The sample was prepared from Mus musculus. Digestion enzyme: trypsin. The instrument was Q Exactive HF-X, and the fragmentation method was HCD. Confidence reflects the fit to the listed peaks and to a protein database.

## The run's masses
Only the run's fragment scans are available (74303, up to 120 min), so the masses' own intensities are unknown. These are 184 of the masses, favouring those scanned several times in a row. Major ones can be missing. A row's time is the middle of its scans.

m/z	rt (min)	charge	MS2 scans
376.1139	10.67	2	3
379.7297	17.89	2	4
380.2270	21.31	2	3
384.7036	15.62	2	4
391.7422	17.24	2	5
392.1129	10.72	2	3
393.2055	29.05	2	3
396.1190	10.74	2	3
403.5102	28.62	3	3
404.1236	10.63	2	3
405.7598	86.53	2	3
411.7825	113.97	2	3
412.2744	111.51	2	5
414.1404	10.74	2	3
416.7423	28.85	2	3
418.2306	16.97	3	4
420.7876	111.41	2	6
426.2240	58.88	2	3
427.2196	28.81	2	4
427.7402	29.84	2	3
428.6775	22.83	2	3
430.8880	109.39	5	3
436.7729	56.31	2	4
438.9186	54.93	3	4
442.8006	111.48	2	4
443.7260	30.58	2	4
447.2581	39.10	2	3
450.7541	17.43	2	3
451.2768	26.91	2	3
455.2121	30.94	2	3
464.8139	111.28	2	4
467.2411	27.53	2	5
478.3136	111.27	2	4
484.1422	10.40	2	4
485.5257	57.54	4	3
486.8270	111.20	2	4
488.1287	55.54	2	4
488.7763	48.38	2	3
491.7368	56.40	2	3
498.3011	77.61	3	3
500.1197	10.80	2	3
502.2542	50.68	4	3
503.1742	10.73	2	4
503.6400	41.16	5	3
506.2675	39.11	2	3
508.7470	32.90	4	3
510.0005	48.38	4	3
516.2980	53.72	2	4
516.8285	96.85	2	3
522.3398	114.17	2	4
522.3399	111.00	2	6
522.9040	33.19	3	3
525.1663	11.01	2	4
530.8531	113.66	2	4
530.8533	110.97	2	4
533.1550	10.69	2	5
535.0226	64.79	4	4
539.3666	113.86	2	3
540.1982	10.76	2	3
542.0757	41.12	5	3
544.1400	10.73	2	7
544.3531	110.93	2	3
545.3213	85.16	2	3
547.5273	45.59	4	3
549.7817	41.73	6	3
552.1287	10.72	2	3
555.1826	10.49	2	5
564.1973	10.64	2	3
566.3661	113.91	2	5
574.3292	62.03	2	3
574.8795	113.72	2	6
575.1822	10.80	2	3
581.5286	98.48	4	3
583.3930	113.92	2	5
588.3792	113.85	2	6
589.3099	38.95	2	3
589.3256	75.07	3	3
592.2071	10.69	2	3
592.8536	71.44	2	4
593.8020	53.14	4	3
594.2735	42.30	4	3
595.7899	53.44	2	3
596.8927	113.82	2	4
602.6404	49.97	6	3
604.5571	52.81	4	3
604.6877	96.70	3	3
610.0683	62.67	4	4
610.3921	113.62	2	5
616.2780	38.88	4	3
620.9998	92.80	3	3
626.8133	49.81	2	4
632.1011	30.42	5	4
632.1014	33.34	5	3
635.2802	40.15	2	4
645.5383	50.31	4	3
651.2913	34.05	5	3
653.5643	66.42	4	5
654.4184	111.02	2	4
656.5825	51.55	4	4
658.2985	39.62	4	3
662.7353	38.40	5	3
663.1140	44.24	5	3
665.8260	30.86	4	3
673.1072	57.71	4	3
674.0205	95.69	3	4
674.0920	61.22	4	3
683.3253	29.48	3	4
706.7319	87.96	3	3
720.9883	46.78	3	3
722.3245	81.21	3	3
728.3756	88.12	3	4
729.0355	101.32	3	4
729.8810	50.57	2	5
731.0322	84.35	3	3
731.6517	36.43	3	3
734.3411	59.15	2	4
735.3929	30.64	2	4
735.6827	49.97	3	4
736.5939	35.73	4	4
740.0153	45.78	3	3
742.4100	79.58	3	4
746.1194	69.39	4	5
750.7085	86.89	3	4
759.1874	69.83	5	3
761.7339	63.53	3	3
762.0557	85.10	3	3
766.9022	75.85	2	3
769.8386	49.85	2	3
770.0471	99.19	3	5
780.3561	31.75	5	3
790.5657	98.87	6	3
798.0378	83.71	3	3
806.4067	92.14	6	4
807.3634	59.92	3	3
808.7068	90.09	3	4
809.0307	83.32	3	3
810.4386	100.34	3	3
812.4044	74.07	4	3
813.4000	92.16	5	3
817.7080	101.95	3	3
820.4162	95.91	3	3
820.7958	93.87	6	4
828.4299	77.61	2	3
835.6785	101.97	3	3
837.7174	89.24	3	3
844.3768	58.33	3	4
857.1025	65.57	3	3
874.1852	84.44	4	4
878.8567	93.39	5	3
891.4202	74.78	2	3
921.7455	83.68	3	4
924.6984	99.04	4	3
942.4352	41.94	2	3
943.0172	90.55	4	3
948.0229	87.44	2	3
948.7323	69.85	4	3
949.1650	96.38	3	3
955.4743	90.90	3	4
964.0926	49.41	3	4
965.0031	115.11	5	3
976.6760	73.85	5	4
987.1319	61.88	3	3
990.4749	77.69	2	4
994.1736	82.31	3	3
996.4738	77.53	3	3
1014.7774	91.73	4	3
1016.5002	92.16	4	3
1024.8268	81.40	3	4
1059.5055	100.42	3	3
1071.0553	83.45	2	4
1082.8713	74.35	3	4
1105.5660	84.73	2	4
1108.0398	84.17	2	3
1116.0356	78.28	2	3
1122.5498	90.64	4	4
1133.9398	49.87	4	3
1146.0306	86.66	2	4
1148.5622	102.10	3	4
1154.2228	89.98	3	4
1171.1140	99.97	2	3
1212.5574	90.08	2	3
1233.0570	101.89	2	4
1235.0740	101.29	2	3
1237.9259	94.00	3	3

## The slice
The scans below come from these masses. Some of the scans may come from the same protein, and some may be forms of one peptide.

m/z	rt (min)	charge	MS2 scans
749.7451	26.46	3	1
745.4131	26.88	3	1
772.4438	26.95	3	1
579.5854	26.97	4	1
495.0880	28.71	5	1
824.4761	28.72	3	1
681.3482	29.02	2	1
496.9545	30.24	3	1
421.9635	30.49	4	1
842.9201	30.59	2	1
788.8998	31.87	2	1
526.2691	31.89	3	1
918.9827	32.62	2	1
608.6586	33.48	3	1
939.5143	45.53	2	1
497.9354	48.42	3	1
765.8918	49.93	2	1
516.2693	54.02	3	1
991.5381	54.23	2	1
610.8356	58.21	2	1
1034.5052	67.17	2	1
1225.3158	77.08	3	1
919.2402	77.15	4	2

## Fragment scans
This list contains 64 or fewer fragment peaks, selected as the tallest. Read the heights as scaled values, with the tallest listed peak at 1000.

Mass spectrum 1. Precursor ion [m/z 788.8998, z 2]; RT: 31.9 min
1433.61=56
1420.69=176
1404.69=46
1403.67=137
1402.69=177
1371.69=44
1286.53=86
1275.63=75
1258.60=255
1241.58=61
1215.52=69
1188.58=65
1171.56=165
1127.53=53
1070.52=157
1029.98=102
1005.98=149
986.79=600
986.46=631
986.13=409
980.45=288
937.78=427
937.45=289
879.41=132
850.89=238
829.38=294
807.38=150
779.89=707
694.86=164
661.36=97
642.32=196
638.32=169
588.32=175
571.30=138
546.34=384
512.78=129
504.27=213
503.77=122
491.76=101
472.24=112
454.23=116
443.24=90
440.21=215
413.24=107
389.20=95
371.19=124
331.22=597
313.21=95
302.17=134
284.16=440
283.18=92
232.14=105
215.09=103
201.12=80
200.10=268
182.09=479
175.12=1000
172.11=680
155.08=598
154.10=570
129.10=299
Peaks accounted for: y(1) +R at 175.12; y(2) +R at 331.22; y(4) +QE at 588.32; y(9) at 1188.58; y(10) +S at 1275.63; y(10)(2+) at 638.32; y(11)(2+) +L at 694.86; b(3) +STL at 302.17; b(4) +S at 389.20; b(12) at 1402.69; y(2)-18 at 313.21; y(3)-17 at 443.24; y(4)-17 at 571.30; y(6)-17 at 829.38; y(8)-17 at 1070.52; y(9)-17 at 1171.56; y(10)-17 at 1258.60; y(11)-17 at 1371.69; b(3)-18 at 284.16; b(4)-18 at 371.19; b(5)-18 at 472.24; precursor-18(2+) at 779.89
Potential peptides: {"STLSTQLEEQERR": "very high, 99%"}
From: Kinesin-like protein KIFC1 (Kifc1, Q9QWT9)

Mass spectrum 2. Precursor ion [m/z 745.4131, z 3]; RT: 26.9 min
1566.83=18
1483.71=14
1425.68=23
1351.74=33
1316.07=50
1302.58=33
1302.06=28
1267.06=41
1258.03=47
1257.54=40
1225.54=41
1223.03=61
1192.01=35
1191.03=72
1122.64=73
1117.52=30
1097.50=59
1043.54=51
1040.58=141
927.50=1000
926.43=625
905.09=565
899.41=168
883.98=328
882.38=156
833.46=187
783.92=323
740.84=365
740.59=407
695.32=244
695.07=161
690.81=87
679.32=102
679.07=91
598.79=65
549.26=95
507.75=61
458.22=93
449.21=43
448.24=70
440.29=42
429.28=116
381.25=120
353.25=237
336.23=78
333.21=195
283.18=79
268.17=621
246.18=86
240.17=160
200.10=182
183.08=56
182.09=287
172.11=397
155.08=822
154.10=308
Peaks accounted for: y(4) at 429.28; y(11) at 1122.64; y(13) +TQ at 1351.74; y(15) +SQ at 1566.83; y(15)(2+) at 783.92; y(16)(2+) +V at 833.46; y(17)(2+) +T at 883.98; y(18)(2+) +S at 927.50; y(20)(2+) +LL at 1040.58; b(2) +GP at 155.08; b(3) +L at 268.17; b(4) +L at 381.25; a(3) at 240.17; a(4) at 353.25; int KGP at 283.18
Potential peptides: {"GPLLSTVSQTQGHTAAQKGPKK": "high, 90%"}
From: Kinesin-like protein KIFC1 (Kifc1, Q9QWT9)

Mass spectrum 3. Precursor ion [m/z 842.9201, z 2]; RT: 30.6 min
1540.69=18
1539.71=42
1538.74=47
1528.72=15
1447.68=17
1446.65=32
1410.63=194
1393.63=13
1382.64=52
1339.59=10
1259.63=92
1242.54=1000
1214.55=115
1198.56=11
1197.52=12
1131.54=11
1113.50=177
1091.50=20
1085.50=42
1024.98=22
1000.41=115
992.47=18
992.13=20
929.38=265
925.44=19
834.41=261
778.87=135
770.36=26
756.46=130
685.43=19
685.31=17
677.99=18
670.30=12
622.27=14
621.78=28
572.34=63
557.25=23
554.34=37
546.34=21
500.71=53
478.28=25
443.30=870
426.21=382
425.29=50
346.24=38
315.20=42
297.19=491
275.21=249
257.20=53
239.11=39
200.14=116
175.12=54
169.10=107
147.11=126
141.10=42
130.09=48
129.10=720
Peaks accounted for: y(1) +K at 147.11; y(2) +K at 275.21; y(3) +A at 346.24; y(4) +P at 443.30; y(5) +E at 572.34; y(6) +L at 685.43; y(7) +A at 756.46; y(11) at 1259.63; y(14) +GPD at 1528.72; b(4) at 426.21; b(6) +QM at 685.31; b(8) +ED at 929.38; b(9) +A at 1000.41; b(9)(2+) at 500.71; b(10) +L at 1113.50; b(10)(2+) at 557.25; b(11) +E at 1242.54; b(11)(2+) at 621.78; b(12) +P at 1339.59; b(12)(2+) at 670.30; b(13) +A at 1410.63; b(14) +K at 1538.74; y(1)-18 at 129.10; y(1)-17 at 130.09; y(2)-18 at 257.20; y(4)-18 at 425.29; a(10) at 1085.50; a(11) at 1214.55; a(13) at 1382.64; precursor-17(2+) at 834.41; int PA-28 at 141.10; int PA at 169.10; int AK at 200.14; int PAK at 297.19
Potential peptides: {"RGPDQMEDALEPAKK": "very high, 99%"}
From: Kinesin-like protein KIFC1 (Kifc1, Q9QWT9)

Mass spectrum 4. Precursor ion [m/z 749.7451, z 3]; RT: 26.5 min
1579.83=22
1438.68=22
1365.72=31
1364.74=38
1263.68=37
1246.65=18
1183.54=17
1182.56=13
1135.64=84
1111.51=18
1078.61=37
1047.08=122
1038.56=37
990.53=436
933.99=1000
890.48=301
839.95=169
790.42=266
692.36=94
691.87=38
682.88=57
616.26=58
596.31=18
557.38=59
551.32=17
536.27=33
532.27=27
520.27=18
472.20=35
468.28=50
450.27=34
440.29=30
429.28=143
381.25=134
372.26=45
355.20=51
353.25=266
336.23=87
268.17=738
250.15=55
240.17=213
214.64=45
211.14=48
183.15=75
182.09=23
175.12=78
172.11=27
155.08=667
Peaks accounted for: y(3) +PKK at 372.26; y(4) +G at 429.28; y(5) +K at 557.38; y(10) at 1078.61; y(11) +G at 1135.64; y(12) +Q at 1263.68; y(13) +T at 1364.74; y(13)(2+) at 682.88; y(15) +SQ at 1579.83; y(15)(2+) at 790.42; y(16)(2+) +V at 839.95; y(17)(2+) +T at 890.48; y(18)(2+) +S at 933.99; y(19)(2+) +L at 990.53; y(20)(2+) +L at 1047.08; b(2) +GP at 155.08; b(3) +L at 268.17; b(4) +L at 381.25; b(5) +S at 468.28; y(20)-17(2+) at 1038.56; b(3)-18 at 250.15; b(5)-18 at 450.27; b(6)-18 at 551.32; a(3) at 240.17; a(4) at 353.25; a(5) at 440.29; int PL-28 at 183.15; int PL at 211.14
Potential peptides: {"GPLLSTVSQTQGHNAAQKGPKK": "very high, 99%"}
From: a variant or close relative of Kinesin-like protein KIFC1 (Kifc1, Q9QWT9)

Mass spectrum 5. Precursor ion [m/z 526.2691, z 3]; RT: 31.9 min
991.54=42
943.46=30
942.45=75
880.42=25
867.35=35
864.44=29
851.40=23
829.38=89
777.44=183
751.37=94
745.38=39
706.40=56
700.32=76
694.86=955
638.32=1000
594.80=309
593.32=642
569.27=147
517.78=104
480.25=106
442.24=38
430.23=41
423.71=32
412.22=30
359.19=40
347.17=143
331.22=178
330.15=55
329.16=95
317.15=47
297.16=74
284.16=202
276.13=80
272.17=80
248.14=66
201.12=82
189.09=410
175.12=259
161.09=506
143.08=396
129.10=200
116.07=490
The same neutral mass as scan 1, in a different charge state and at about the same time. Shared peaks include that scan's y(1), y(2), y(10)(2+) and y(11)(2+).
Peaks accounted for: y(1) +R at 175.12; y(2) +R at 331.22; y(5)(2+) +EQE at 359.19; y(6)(2+) +E at 423.71; y(7)(2+) +L at 480.25; y(9)(2+) +TQ at 594.80; y(10)(2+) +S at 638.32; y(11)(2+) +L at 694.86; y(12)(2+) +T at 745.38; b(2) +ST at 189.09; y(6)-17 at 829.38; b(3)-18 at 284.16; a(2) at 161.09; int LS at 201.12; int STQ at 317.15; int LSTQ at 430.23
Potential peptides: {"STLSTQLEEQERR": "very high, 99%"}
From: Kinesin-like protein KIFC1 (Kifc1, Q9QWT9)

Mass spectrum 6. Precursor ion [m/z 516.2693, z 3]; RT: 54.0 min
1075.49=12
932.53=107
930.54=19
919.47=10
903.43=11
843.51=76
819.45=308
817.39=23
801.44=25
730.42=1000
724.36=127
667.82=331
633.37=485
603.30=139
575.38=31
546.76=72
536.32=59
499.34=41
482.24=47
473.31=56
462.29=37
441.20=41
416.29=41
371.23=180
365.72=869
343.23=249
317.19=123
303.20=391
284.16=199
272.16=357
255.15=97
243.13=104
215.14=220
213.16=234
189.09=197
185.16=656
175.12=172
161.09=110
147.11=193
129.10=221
Peaks accounted for: y(1) +R at 175.12; y(8)(2+) at 482.24; y(9)(2+) +E at 546.76; y(10)(2+) +L at 603.30; y(11)(2+) +E at 667.82; y(12)(2+) +L at 724.36; b(2) +VL at 213.16; y(7)-17 at 817.39; y(9)-17 at 1075.49; a(2) at 185.16; int LGT at 272.16
Potential peptides: {"VLELEECLGTRER": "very high, 99%"}
From: Kinesin-like protein KIFC1 (Kifc1, Q9QWT9)
Likely interfering peptide: TSLPPTFIR, charge 2, m/z 516.30; its peaks: b(2) at 189.09; y(4) at 536.32; y(5) at 633.37; y(6) at 730.42; y(7) at 843.51; y(8) at 930.54

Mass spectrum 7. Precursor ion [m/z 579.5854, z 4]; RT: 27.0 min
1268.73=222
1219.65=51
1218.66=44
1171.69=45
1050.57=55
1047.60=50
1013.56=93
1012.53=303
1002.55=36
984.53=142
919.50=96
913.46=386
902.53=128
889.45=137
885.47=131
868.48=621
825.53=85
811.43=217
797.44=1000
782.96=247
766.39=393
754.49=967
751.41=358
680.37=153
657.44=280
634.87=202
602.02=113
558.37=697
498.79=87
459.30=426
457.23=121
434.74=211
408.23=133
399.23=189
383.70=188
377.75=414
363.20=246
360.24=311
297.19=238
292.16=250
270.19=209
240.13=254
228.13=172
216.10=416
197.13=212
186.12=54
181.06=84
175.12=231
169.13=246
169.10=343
Peaks accounted for: y(1) +R at 175.12; y(3) +GK at 360.24; y(4) +V at 459.30; y(5) +V at 558.37; y(6) +V at 657.44; y(7) +P at 754.49; y(7)(2+) at 377.75; y(8) +A at 825.53; y(12) at 1171.69; y(13) +P at 1268.73; y(13)(2+) at 634.87; y(16)(2+) +PAK at 782.96; y(19)(2+) +PAA at 902.53; y(19)(3+) at 602.02; b(2) +SQ at 216.10; b(7) at 680.37; b(8) +A at 751.41; b(10) +PA at 919.50; b(11) +K at 1047.60; y(10)-17(2+) at 498.79; int PA at 169.10; int PV-28 at 169.13; int GK at 186.12; int PV at 197.13; int APA at 240.13; int KPA at 297.19; int PAPAA at 408.23
Potential peptides: {"SQKPAPAAPAKPGTSTAPVVVGKR": "very high, 99%"}
From: a variant or close relative of Kinesin-like protein KIFC1 (Kifc1, Q9QWT9)

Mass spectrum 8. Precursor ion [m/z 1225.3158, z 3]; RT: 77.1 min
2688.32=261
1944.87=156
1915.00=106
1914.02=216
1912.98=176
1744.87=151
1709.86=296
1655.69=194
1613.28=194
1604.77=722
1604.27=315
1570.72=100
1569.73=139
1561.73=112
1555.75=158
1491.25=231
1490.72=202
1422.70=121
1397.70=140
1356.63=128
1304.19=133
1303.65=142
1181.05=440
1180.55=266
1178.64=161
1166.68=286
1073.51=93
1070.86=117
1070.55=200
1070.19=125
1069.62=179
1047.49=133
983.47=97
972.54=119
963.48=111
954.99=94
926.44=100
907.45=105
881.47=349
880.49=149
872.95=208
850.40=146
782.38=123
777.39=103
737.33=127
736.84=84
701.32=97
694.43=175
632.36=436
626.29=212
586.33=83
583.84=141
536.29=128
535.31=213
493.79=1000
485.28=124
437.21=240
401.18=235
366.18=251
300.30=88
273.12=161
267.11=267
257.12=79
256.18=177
Peaks accounted for: y(6) at 632.36; y(9)(2+) +RPT at 493.79; y(18)(2+) at 881.47; y(19)(2+) +F at 954.99; y(28)(2+) at 1397.70; y(30)(2+) +GE at 1490.72; y(34)(2+) at 1709.86; b(2) +VR at 256.18; b(6) at 694.43; b(8) +GE at 880.49; b(15)(2+) at 777.39; b(18) +LVF at 1912.98; b(27) at 2688.32; b(28)(2+) +R at 1422.70; y(9)-17(2+) at 485.28; y(18)-17 at 1744.87; y(18)-17(2+) at 872.95
Potential peptides: {"VRPVLEGESTPSPGFLVFPPGPAGPSDRPTGLSLSR": "low, 60%"}
From: a variant or close relative of Kinesin-like protein KIFC1 (Kifc1, Q9QWT9), if the peptide is right

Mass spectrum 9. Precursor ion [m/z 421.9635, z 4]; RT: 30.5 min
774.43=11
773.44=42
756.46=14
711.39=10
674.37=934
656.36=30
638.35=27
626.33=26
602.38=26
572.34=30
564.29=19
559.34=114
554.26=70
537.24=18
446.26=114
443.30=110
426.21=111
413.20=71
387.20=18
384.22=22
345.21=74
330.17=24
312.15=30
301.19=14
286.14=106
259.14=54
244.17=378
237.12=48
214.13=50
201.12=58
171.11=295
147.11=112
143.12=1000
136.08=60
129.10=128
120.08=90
The same neutral mass as scan 3, at another charge and at about the same time. Recurring here: that scan's b(4), y(1), y(4), y(5) and y(7).
Peaks accounted for: y(1) +K at 147.11; y(4) +PAK at 443.30; y(5) +E at 572.34; y(7) +AL at 756.46; b(2) +RG at 214.13; b(4) +PD at 426.21; b(5) +Q at 554.26; y(1)-18 at 129.10; b(5)-17 at 537.24
Potential peptides: {"RGPDQMEDALEPAKK": "high, 90%"}
From: Kinesin-like protein KIFC1 (Kifc1, Q9QWT9)

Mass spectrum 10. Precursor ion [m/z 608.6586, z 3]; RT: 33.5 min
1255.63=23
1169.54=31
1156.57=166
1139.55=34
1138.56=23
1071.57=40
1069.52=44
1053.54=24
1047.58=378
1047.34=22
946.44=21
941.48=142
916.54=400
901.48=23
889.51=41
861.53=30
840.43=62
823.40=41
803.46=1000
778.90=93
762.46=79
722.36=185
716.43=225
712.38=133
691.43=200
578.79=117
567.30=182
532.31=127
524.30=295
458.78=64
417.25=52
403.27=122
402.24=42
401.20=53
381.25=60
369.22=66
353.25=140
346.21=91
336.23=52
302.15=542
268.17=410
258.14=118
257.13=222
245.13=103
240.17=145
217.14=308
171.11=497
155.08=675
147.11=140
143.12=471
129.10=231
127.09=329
Compared with scan 2, the neutral mass is about 410.26 Da lighter. Recurring here: that scan's b(2), b(3) and b(4). Moved by the same mass, divided by the ion's charge: scan 2's y(11) to 712.38 (y(7) here), y(13) to 941.48 (y(9) here), y(15) to 1156.57 (y(11) here), y(15)(2+) to 578.79 (y(11)(2+) here), y(18)(2+) to 722.36 (y(14)(2+) here).
Peaks accounted for: y(1) +K at 147.11; y(3) +AQ at 346.21; y(4) +A at 417.25; y(7) +GHT at 712.38; y(8) +Q at 840.43; y(9) +T at 941.48; y(10) +Q at 1069.52; y(11) +S at 1156.57; y(11)(2+) at 578.79; y(12) +V at 1255.63; y(14)(2+) +ST at 722.36; y(15)(2+) +L at 778.90; b(2) +GP at 155.08; b(3) +L at 268.17; b(4) +L at 381.25; y(1)-18 at 129.10; y(2)-17 at 258.14; y(8)-17 at 823.40; y(11)-18 at 1138.56; y(11)-17 at 1139.55; a(2) at 127.09; a(3) at 240.17; a(4) at 353.25
Potential peptides: {"GPLLSTVSQTQGHTAAQK": "very high, 99%"}
From: Kinesin-like protein KIFC1 (Kifc1, Q9QWT9)
Likely interfering peptide: AVMISAIEKQK, charge 2, m/z 609.35; its peaks: b(2) at 171.11; b(3) at 302.15; y(3) at 403.27; y(4) at 532.31; y(6) at 716.43; y(7) at 803.46; y(8) at 916.54; y(9) at 1047.58

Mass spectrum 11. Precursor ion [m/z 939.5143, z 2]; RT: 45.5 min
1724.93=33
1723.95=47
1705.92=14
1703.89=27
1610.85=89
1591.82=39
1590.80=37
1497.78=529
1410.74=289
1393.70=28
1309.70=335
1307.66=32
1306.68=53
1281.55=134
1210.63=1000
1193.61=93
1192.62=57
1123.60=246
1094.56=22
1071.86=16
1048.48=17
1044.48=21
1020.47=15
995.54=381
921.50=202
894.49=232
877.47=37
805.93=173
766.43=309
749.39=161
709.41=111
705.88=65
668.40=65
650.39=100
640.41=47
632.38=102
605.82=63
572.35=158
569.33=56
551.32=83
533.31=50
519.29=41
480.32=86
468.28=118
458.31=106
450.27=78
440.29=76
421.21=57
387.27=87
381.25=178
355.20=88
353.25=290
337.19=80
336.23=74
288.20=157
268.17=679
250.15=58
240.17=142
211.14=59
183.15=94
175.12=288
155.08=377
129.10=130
Peaks accounted for: y(1) +R at 175.12; y(2) +L at 288.20; y(3) +V at 387.27; y(4) +A at 458.31; y(5) +N at 572.35; y(6) +H at 709.41; y(7) +G at 766.43; y(8) +Q at 894.49; y(9) +T at 995.54; y(10) +Q at 1123.60; y(11) +S at 1210.63; y(11)(2+) at 605.82; y(12) +V at 1309.70; y(13) +T at 1410.74; y(13)(2+) at 705.88; y(14) +S at 1497.78; y(14)(2+) at 749.39; y(15) +L at 1610.85; y(15)(2+) at 805.93; y(16) +L at 1723.95; b(2) +GP at 155.08; b(3) +L at 268.17; b(4) +L at 381.25; b(5) +S at 468.28; b(6) +T at 569.33; b(7) +V at 668.40; b(13) at 1306.68; y(8)-17 at 877.47; y(11)-18 at 1192.62; y(11)-17 at 1193.61; b(3)-18 at 250.15; b(5)-18 at 450.27; b(6)-18 at 551.32; b(7)-18 at 650.39; a(3) at 240.17; a(4) at 353.25; a(5) at 440.29; a(7) at 640.41; int PL-28 at 183.15; int PL at 211.14
Potential peptides: {"GPLLSTVSQTQGHNAVLR": "very high, 99%"}
From: a variant or close relative of Kinesin-like protein KIFC1 (Kifc1, Q9QWT9)

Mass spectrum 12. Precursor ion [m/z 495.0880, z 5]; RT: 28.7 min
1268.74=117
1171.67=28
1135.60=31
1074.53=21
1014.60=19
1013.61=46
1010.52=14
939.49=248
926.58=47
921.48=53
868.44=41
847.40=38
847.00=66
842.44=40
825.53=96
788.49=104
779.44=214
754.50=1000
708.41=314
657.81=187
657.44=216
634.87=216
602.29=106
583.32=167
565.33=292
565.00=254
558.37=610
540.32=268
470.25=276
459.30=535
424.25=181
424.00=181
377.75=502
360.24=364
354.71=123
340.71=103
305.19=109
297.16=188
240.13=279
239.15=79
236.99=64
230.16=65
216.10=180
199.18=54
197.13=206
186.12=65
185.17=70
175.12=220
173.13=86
Peaks accounted for: y(1) +R at 175.12; y(3) +GK at 360.24; y(4) +V at 459.30; y(4)(2+) at 230.16; y(5) +V at 558.37; y(6) +V at 657.44; y(7) +P at 754.50; y(7)(2+) at 377.75; y(8) +A at 825.53; y(9) +T at 926.58; y(10) +S at 1013.61; y(12) +GT at 1171.67; y(13) +P at 1268.74; y(13)(2+) at 634.87; y(17)(2+) at 847.00; y(17)(3+) at 565.00; b(2) +SQ at 216.10; b(5) +KPV at 540.32; b(7) +PA at 708.41; b(7)(2+) at 354.71; b(8) +A at 779.44; int GK at 186.12; int PV at 197.13; int PAA at 240.13; int PAQ at 297.16; y(17)(3+) isotope at 565.33
Potential peptides: {"SQKPVPAAPAQKPGTSTAPVVVGKR": "very high, 99%"}
From: Kinesin-like protein KIFC1 (Kifc1, Q9QWT9)

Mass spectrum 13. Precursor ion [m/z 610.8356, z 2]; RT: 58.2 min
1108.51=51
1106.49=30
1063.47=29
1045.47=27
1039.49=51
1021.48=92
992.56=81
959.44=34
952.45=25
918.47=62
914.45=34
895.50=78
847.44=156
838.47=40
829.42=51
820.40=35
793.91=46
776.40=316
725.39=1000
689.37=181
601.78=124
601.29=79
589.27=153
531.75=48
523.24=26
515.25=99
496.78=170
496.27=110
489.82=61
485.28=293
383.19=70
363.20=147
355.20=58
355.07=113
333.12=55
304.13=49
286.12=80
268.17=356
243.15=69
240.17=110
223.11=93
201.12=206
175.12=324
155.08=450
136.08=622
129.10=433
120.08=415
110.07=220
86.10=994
Peaks accounted for: y(1) +R at 175.12; y(5) at 515.25; y(7) +PL at 725.39; y(7)(2+) at 363.20; y(8) +L at 838.47; y(9) +G at 895.50; y(10) +P at 992.56; y(10)(2+) at 496.78; b(4) at 383.19; b(5) +L at 496.27; a(2) at 201.12; a(4) at 355.20; int PGL at 268.17; immonium L/I at 86.10
Potential peptides: {"LDPGLPLGPGER": "very high, 99%"}
From: a variant or close relative of Kinesin-like protein KIFC1 (Kifc1, Q9QWT9)

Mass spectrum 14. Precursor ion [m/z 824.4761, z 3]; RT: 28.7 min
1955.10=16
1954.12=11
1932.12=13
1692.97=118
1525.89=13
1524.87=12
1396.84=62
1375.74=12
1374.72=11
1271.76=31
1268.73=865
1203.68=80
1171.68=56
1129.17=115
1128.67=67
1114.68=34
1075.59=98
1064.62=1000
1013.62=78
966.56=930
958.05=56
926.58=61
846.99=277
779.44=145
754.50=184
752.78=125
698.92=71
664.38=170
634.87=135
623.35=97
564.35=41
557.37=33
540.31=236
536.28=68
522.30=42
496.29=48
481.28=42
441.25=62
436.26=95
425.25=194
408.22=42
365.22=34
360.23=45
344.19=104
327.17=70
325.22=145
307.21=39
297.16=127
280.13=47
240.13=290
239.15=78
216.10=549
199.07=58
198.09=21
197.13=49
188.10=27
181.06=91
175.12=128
Same neutral mass as scan 12, at another charge and at about the same time. Recurring here: scan 12's y(3), y(7), y(9), y(10), y(12), y(13), y(13)(2+) and y(17)(2+).
Peaks accounted for: y(1) +R at 175.12; y(3) +GK at 360.23; y(7) at 754.50; y(9) +TA at 926.58; y(10) +S at 1013.62; y(12) +GT at 1171.68; y(13) +P at 1268.73; y(13)(2+) at 634.87; y(14) +K at 1396.84; y(14)(2+) at 698.92; y(15) +Q at 1524.87; y(17) +PA at 1692.97; y(17)(2+) at 846.99; y(20) +PAA at 1932.12; y(20)(2+) at 966.56; y(22)(2+) +PV at 1064.62; y(23)(2+) +K at 1128.67; y(23)(3+) at 752.78; b(2) +SQ at 216.10; b(3) +K at 344.19; b(4) +P at 441.25; b(5) +V at 540.31; b(8) +PAA at 779.44; b(11) +PAQ at 1075.59; b(12) +K at 1203.68; y(20)-17(2+) at 958.05; b(2)-18 at 198.09; b(2)-17 at 199.07; b(3)-17 at 327.17; b(5)-18 at 522.30; a(2) at 188.10; int PV at 197.13; int PAA at 240.13; int PAQ at 297.16; int KPV at 325.22; int PVPA at 365.22; int PAQK at 425.25; int PVPAA at 436.26; int PAAPAQ at 536.28; y(23)(2+) isotope at 1129.17
Potential peptides: {"SQKPVPAAPAQKPGTSTAPVVVGKR": "very high, 99%"}
From: Kinesin-like protein KIFC1 (Kifc1, Q9QWT9)

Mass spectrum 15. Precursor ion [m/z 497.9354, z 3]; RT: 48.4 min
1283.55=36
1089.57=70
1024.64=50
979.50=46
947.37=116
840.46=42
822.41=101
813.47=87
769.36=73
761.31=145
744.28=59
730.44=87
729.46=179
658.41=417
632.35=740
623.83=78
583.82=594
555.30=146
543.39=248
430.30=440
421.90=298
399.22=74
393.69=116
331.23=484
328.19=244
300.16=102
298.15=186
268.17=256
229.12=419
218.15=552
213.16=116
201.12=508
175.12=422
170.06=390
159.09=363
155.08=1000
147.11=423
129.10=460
Peaks accounted for: y(1) +R at 175.12; y(7)(2+) at 393.69; y(10)(2+) +LPL at 555.30; y(11)(2+) +G at 583.82; y(12)(2+) +P at 632.35; y(12)(3+) at 421.90; b(2) +LD at 229.12; y(7)-17 at 769.36; y(9)-17 at 979.50; y(12)-17(2+) at 623.83; a(2) at 201.12; int PGL at 268.17
Potential peptides: {"LDPGLPLGPGERDR": "high, 90%"}
From: a variant or close relative of Kinesin-like protein KIFC1 (Kifc1, Q9QWT9)
Likely interfering peptide: WKDSDEADLVLAK, charge 3, m/z 497.26; its peaks: y(1) at 147.11; y(2) at 218.15; y(3) at 331.23; y(4) at 430.30; y(5) at 543.39; y(6) at 658.41; b(6) at 761.31

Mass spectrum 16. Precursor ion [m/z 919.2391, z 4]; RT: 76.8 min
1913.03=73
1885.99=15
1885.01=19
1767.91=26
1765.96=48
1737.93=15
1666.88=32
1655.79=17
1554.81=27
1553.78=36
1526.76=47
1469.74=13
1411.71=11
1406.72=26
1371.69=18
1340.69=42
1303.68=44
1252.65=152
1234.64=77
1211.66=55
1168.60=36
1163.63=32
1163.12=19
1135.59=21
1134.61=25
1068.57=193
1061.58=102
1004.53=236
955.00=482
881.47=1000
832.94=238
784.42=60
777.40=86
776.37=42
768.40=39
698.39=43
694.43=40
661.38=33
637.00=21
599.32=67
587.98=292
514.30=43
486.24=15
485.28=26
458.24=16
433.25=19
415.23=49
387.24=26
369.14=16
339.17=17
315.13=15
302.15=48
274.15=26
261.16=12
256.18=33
Peaks accounted for: y(16)(2+) at 784.42; y(17)(2+) +P at 832.94; y(18)(2+) +P at 881.47; y(18)(3+) at 587.98; y(19)(2+) +F at 955.00; y(19)(3+) at 637.00; y(20)(2+) +V at 1004.53; y(22)(2+) +FL at 1134.61; y(23)(2+) +G at 1163.12; y(24)(2+) +P at 1211.66; y(26)(2+) +PS at 1303.68; b(2) +VR at 256.18; b(6) at 694.43; b(10) at 1068.57; b(12) +PS at 1252.65; b(14) +PG at 1406.72; b(15) +F at 1553.78; b(15)(2+) at 777.40; b(16) +L at 1666.88; b(17) +V at 1765.96; b(18) +F at 1913.03; y(9)-17(2+) at 485.28; b(12)-18 at 1234.64; b(15)-18(2+) at 768.40; a(18) at 1885.01; int FL at 261.16; int PGF at 302.15; int PSPG at 339.17; int PGFL at 415.23; int PSPGF at 486.24; int PGFLV at 514.30; int PSPGFL at 599.32; int PGFLVF at 661.38; y(23)(2+) isotope at 1163.63
Potential peptides: {"VRPVLEGESTPSPGFLVFPPGPAGPSDRPTGLSLSR": "high, 90%"}
From: a variant or close relative of Kinesin-like protein KIFC1 (Kifc1, Q9QWT9)

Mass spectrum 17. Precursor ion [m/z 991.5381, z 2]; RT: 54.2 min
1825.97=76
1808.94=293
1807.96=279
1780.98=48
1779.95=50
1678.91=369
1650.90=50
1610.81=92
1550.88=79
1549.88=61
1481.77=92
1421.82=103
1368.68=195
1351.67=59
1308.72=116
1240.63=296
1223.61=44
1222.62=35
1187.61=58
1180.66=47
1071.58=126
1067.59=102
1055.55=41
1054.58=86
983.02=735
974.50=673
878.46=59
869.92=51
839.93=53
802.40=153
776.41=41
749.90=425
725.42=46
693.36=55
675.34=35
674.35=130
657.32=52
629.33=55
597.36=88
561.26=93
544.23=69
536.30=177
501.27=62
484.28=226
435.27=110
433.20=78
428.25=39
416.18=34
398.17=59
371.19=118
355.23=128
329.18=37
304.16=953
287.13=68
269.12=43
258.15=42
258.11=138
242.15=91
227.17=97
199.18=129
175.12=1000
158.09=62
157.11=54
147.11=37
Peaks accounted for: y(1) +R at 175.12; y(2) +E at 304.16; y(3) +E at 433.20; y(4) +Q at 561.26; y(5) +L at 674.35; y(6) +Q at 802.40; y(8) +RL at 1071.58; y(8)(2+) at 536.30; y(10)(2+) +GE at 629.33; y(11)(2+) +Q at 693.36; y(12)(2+) +L at 749.90; y(14)(2+) +QE at 878.46; b(2) +LL at 227.17; b(3) +Q at 355.23; b(4) +E at 484.28; b(5) +L at 597.36; b(6) +Q at 725.42; b(9) +GER at 1067.59; b(10) +L at 1180.66; b(11) +Q at 1308.72; b(12) +L at 1421.82; b(13) +Q at 1549.88; b(14) +E at 1678.91; b(15) +E at 1807.96; y(1)-18 at 157.11; y(1)-17 at 158.09; y(2)-17 at 287.13; y(3)-17 at 416.18; y(4)-17 at 544.23; y(5)-17 at 657.32; y(8)-17 at 1054.58; y(10)-17 at 1240.63; y(11)-17 at 1368.68; y(12)-17 at 1481.77; y(13)-17 at 1610.81; a(2) at 199.18; a(15) at 1779.95; precursor-17(2+) at 983.02; int LQ at 242.15; int QE at 258.11; int LQE at 371.19; b(13) isotope at 1550.88
Potential peptides: {"LLQELQGERLQLQEER": "very high, 99%"}
From: Kinesin-like protein KIFC1 (Kifc1, Q9QWT9)

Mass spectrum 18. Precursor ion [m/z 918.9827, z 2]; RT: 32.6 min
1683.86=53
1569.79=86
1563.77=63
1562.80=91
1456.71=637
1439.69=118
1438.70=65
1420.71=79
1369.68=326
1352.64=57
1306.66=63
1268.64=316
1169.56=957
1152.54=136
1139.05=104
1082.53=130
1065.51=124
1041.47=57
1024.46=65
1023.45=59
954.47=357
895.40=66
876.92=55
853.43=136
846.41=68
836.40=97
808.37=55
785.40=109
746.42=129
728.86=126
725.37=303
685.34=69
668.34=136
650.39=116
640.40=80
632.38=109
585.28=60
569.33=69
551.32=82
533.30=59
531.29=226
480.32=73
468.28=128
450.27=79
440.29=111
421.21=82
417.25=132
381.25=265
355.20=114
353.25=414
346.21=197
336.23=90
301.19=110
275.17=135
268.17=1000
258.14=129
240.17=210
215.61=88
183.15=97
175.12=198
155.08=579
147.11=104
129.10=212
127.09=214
Against scan 4, the neutral mass is about 410.26 Da lighter. Recurring here: scan 4's b(2), b(3), b(4) and b(5). Shifted by that mass: that scan's y(5) to 147.11 (y(1) here), y(10) to 668.34 (y(6) here), y(11) to 725.37 (y(7) here), y(12) to 853.43 (y(8) here), y(13) to 954.47 (y(9) here).
Peaks accounted for: y(1) +K at 147.11; y(2) +Q at 275.17; y(3) +A at 346.21; y(4) +A at 417.25; y(5) +N at 531.29; y(6) +H at 668.34; y(7) +G at 725.37; y(8) +Q at 853.43; y(9) +T at 954.47; y(10) +Q at 1082.53; y(11) +S at 1169.56; y(11)(2+) at 585.28; y(12) +V at 1268.64; y(13) +T at 1369.68; y(13)(2+) at 685.34; y(14) +S at 1456.71; y(14)(2+) at 728.86; y(15) +L at 1569.79; y(15)(2+) at 785.40; b(2) +GP at 155.08; b(3) +L at 268.17; b(4) +L at 381.25; b(5) +S at 468.28; b(6) +T at 569.33; b(14) at 1420.71; b(16) +AA at 1562.80; y(1)-18 at 129.10; y(2)-17 at 258.14; y(8)-17 at 836.40; y(10)-17 at 1065.51; y(11)-17 at 1152.54; y(13)-17 at 1352.64; y(14)-18 at 1438.70; y(14)-17 at 1439.69; b(5)-18 at 450.27; b(6)-18 at 551.32; b(7)-18 at 650.39; a(2) at 127.09; a(3) at 240.17; a(4) at 353.25; a(5) at 440.29
Potential peptides: {"GPLLSTVSQTQGHNAAQK": "very high, 99%"}
From: a variant or close relative of Kinesin-like protein KIFC1 (Kifc1, Q9QWT9)

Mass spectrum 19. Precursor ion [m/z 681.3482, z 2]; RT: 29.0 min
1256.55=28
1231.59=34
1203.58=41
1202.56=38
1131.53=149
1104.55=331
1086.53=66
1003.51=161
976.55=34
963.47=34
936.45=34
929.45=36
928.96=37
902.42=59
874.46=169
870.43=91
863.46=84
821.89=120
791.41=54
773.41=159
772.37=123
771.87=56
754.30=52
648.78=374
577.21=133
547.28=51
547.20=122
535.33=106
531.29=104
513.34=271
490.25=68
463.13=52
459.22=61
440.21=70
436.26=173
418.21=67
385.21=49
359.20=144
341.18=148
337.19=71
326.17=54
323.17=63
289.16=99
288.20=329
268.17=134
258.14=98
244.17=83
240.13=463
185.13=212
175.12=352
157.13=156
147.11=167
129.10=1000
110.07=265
Peaks accounted for: y(1) +R at 175.12; y(2) +N at 289.16; y(3) +E at 418.21; y(4) +L at 531.29; y(6) +LE at 773.41; y(7) +T at 874.46; y(8) +E at 1003.51; y(9) +T at 1104.55; b(2) +EK at 258.14; y(9)-18 at 1086.53; b(2)-18 at 240.13; b(3)-18 at 341.18
Potential peptides: {"EKTETLELENR": "very high, 99%"}
From: Kinesin-like protein KIFC1 (Kifc1, Q9QWT9) (or a close relative)

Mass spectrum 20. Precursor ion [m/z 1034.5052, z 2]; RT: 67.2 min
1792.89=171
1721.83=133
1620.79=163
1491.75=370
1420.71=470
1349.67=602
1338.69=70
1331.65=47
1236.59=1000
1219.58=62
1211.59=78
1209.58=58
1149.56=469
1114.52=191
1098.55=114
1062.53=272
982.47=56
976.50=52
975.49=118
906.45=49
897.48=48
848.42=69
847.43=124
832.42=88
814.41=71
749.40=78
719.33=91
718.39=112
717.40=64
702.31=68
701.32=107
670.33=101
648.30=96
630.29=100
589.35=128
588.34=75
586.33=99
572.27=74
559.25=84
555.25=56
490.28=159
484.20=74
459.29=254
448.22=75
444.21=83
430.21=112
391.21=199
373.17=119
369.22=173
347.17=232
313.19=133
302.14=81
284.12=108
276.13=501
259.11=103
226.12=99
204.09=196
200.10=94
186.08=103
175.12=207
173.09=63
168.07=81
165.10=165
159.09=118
Peaks accounted for: y(1) +R at 175.12; y(3) +CL at 391.21; y(4) +V at 490.28; y(5) +V at 589.35; y(6) +E at 718.39; y(7) +E at 847.43; y(8) +Q at 975.49; y(9) +S at 1062.53; y(10) +S at 1149.56; y(11) +S at 1236.59; y(12) +L at 1349.67; y(13) +A at 1420.71; y(14) +A at 1491.75; y(15) +E at 1620.79; y(16) +T at 1721.83; y(17) +A at 1792.89; b(2) +FQ at 276.13; b(3) +A at 347.17; b(4) +T at 448.22; b(6) +EA at 648.30; b(8) +AL at 832.42; b(2)-17 at 259.11; b(4)-18 at 430.21; b(5)-18 at 559.25; b(6)-18 at 630.29; b(7)-18 at 701.32; b(7)-17 at 702.31; b(8)-18 at 814.41; int AT at 173.09; int QA at 200.10; int ATEA at 373.17
Potential peptides: {"FQATEAALSSSQEEVVCLR": "very high, 99%"}
From: Kinesin-like protein KIFC1 (Kifc1, Q9QWT9)

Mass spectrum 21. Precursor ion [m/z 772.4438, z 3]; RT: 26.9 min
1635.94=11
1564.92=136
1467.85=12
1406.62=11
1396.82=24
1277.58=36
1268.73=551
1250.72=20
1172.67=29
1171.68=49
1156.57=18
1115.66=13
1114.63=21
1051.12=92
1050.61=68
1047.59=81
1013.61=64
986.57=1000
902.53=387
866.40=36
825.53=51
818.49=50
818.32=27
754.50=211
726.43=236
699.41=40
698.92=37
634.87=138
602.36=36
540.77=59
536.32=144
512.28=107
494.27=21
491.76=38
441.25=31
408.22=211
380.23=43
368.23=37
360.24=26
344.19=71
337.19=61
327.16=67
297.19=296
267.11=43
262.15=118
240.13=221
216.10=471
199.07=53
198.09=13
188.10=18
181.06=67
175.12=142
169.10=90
Same neutral mass as scan 7, at another charge and at about the same time. The peaks in common include that scan's y(1), y(3), y(7), y(8), y(12), y(13), y(13)(2+) and y(19)(2+).
Peaks accounted for: y(1) +R at 175.12; y(3) +GK at 360.24; y(7) at 754.50; y(8) +A at 825.53; y(10) +ST at 1013.61; y(12) +GT at 1171.68; y(13) +P at 1268.73; y(13)(2+) at 634.87; y(14) +K at 1396.82; y(14)(2+) at 698.92; y(15) +A at 1467.85; y(16) +P at 1564.92; y(17) +A at 1635.94; y(17)(2+) at 818.49; y(19)(2+) +PA at 902.53; y(21)(2+) +PA at 986.57; y(22)(2+) +K at 1050.61; b(2) +SQ at 216.10; b(3) +K at 344.19; b(4) +P at 441.25; b(5) +A at 512.28; b(11) at 1047.59; y(13)-18 at 1250.72; b(2)-18 at 198.09; b(2)-17 at 199.07; b(3)-17 at 327.16; b(5)-18 at 494.27; a(2) at 188.10; int PA at 169.10; int APA at 240.13; int KPA at 297.19; int PAPA at 337.19; int APAK at 368.23; int PAPAA at 408.22; int PAAPAK at 536.32; y(14)(2+) isotope at 699.41
Potential peptides: {"SQKPAPAAPAKPGTSTAPVVVGKR": "very high, 99%"}
From: a variant or close relative of Kinesin-like protein KIFC1 (Kifc1, Q9QWT9)

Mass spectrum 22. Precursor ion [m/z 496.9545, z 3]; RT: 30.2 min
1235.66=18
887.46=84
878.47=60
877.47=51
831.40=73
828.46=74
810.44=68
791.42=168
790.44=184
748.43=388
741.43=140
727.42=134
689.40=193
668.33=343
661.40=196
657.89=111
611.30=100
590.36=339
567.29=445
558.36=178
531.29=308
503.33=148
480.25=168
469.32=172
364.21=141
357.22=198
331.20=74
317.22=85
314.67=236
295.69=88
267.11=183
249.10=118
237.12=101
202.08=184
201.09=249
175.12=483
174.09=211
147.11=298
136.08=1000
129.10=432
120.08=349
Peaks accounted for: y(1) +R at 175.12; y(4) +SLK at 503.33; y(5) +S at 590.36; y(5)(2+) at 295.69; y(6) +A at 661.40; y(6)(2+) at 331.20; y(7) +S at 748.43; y(12)(2+) at 657.89; b(5) at 531.29; b(6)(2+) +P at 314.67; b(7) +L at 741.43; b(8) +S at 828.46; b(8)-18 at 810.44
Potential peptides: {"SSSRLPLSASSLKR": "very high, 99%"}
From: a variant or close relative of Kinesin-like protein KIFC1 (Kifc1, Q9QWT9)
Likely interfering peptide: NSTMIQAVK, charge 2, m/z 496.27; its peaks: y(1) at 147.11; b(2) at 202.08; y(3) at 317.22; y(5) at 558.36; y(6) at 689.40; y(7) at 790.44

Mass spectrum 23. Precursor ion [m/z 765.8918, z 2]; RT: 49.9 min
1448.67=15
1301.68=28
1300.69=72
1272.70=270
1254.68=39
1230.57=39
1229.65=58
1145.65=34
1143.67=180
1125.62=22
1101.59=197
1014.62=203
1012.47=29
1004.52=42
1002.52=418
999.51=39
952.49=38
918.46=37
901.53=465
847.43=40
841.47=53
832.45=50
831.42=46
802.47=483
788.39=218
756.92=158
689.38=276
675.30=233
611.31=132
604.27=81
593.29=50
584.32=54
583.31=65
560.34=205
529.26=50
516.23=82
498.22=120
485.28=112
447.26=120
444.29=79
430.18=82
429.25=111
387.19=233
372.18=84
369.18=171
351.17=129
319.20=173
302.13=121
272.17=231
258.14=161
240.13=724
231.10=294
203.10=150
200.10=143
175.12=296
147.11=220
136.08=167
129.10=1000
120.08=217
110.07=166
Peaks accounted for: y(1) +R at 175.12; y(5) at 604.27; y(6) +A at 675.30; y(7) +L at 788.39; y(9) +TL at 1002.52; y(10) +V at 1101.59; y(11) +Q at 1229.65; y(12) +A at 1300.69; b(2) +TE at 231.10; b(3) +A at 302.13; b(5) +QV at 529.26; a(2) at 203.10
Potential peptides: {"TEAQVTLLAEQGDR": "very high, 99%"}
From: Kinesin-like protein KIFC1 (Kifc1, Q9QWT9)
Likely interfering peptide: EKEELVLELQTAK, charge 2, m/z 765.42; its peaks: y(1) at 147.11; b(2) at 258.14; y(3) at 319.20; b(3) at 387.19; y(4) at 447.26; b(4) at 516.23; y(5) at 560.34; y(6) at 689.38; y(7) at 802.47; b(7) at 841.47; y(8) at 901.53; y(9) at 1014.62; y(10) at 1143.67; y(11) at 1272.70

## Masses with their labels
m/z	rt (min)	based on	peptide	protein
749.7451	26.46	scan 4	GPLLSTVSQTQGHNAAQKGPKK	a variant or close relative of Kifc1
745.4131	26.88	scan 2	GPLLSTVSQTQGHTAAQKGPKK	Kifc1
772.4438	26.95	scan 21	SQKPAPAAPAKPGTSTAPVVVGKR	a variant or close relative of Kifc1
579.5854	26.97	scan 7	SQKPAPAAPAKPGTSTAPVVVGKR	a variant or close relative of Kifc1
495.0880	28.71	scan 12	SQKPVPAAPAQKPGTSTAPVVVGKR	Kifc1
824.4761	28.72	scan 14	SQKPVPAAPAQKPGTSTAPVVVGKR	Kifc1
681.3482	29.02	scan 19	EKTETLELENR	Kifc1 (or a close relative)
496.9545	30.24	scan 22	SSSRLPLSASSLKR	a variant or close relative of Kifc1
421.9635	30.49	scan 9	RGPDQMEDALEPAKK	Kifc1
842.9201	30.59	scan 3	RGPDQMEDALEPAKK	Kifc1
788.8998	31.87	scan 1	STLSTQLEEQERR	Kifc1
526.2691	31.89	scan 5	STLSTQLEEQERR	Kifc1
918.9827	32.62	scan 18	GPLLSTVSQTQGHNAAQK	a variant or close relative of Kifc1
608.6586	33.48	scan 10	GPLLSTVSQTQGHTAAQK	Kifc1
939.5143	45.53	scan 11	GPLLSTVSQTQGHNAVLR	a variant or close relative of Kifc1
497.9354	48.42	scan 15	LDPGLPLGPGERDR	a variant or close relative of Kifc1
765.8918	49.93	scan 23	TEAQVTLLAEQGDR	Kifc1
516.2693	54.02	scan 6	VLELEECLGTRER	Kifc1
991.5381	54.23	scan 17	LLQELQGERLQLQEER	Kifc1
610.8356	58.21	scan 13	LDPGLPLGPGER	a variant or close relative of Kifc1
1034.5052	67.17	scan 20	FQATEAALSSSQEEVVCLR	Kifc1
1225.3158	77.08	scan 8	VRPVLEGESTPSPGFLVFPPGPAGPSDRPTGLSLSR (uncertain)	a variant or close relative of Kifc1, if the peptide is right
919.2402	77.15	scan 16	VRPVLEGESTPSPGFLVFPPGPAGPSDRPTGLSLSR	a variant or close relative of Kifc1

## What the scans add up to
- Scans 1, 2, 3, 4, 5, 6, 7, 9, 10, 11, 12, 13, 14, 15, 16, 17, 18, 19, 20, 21, 22 and 23: 18 peptides of Kinesin-like protein KIFC1 (Kifc1, Q9QWT9) or of its close relatives. Scan 8 may belong here too.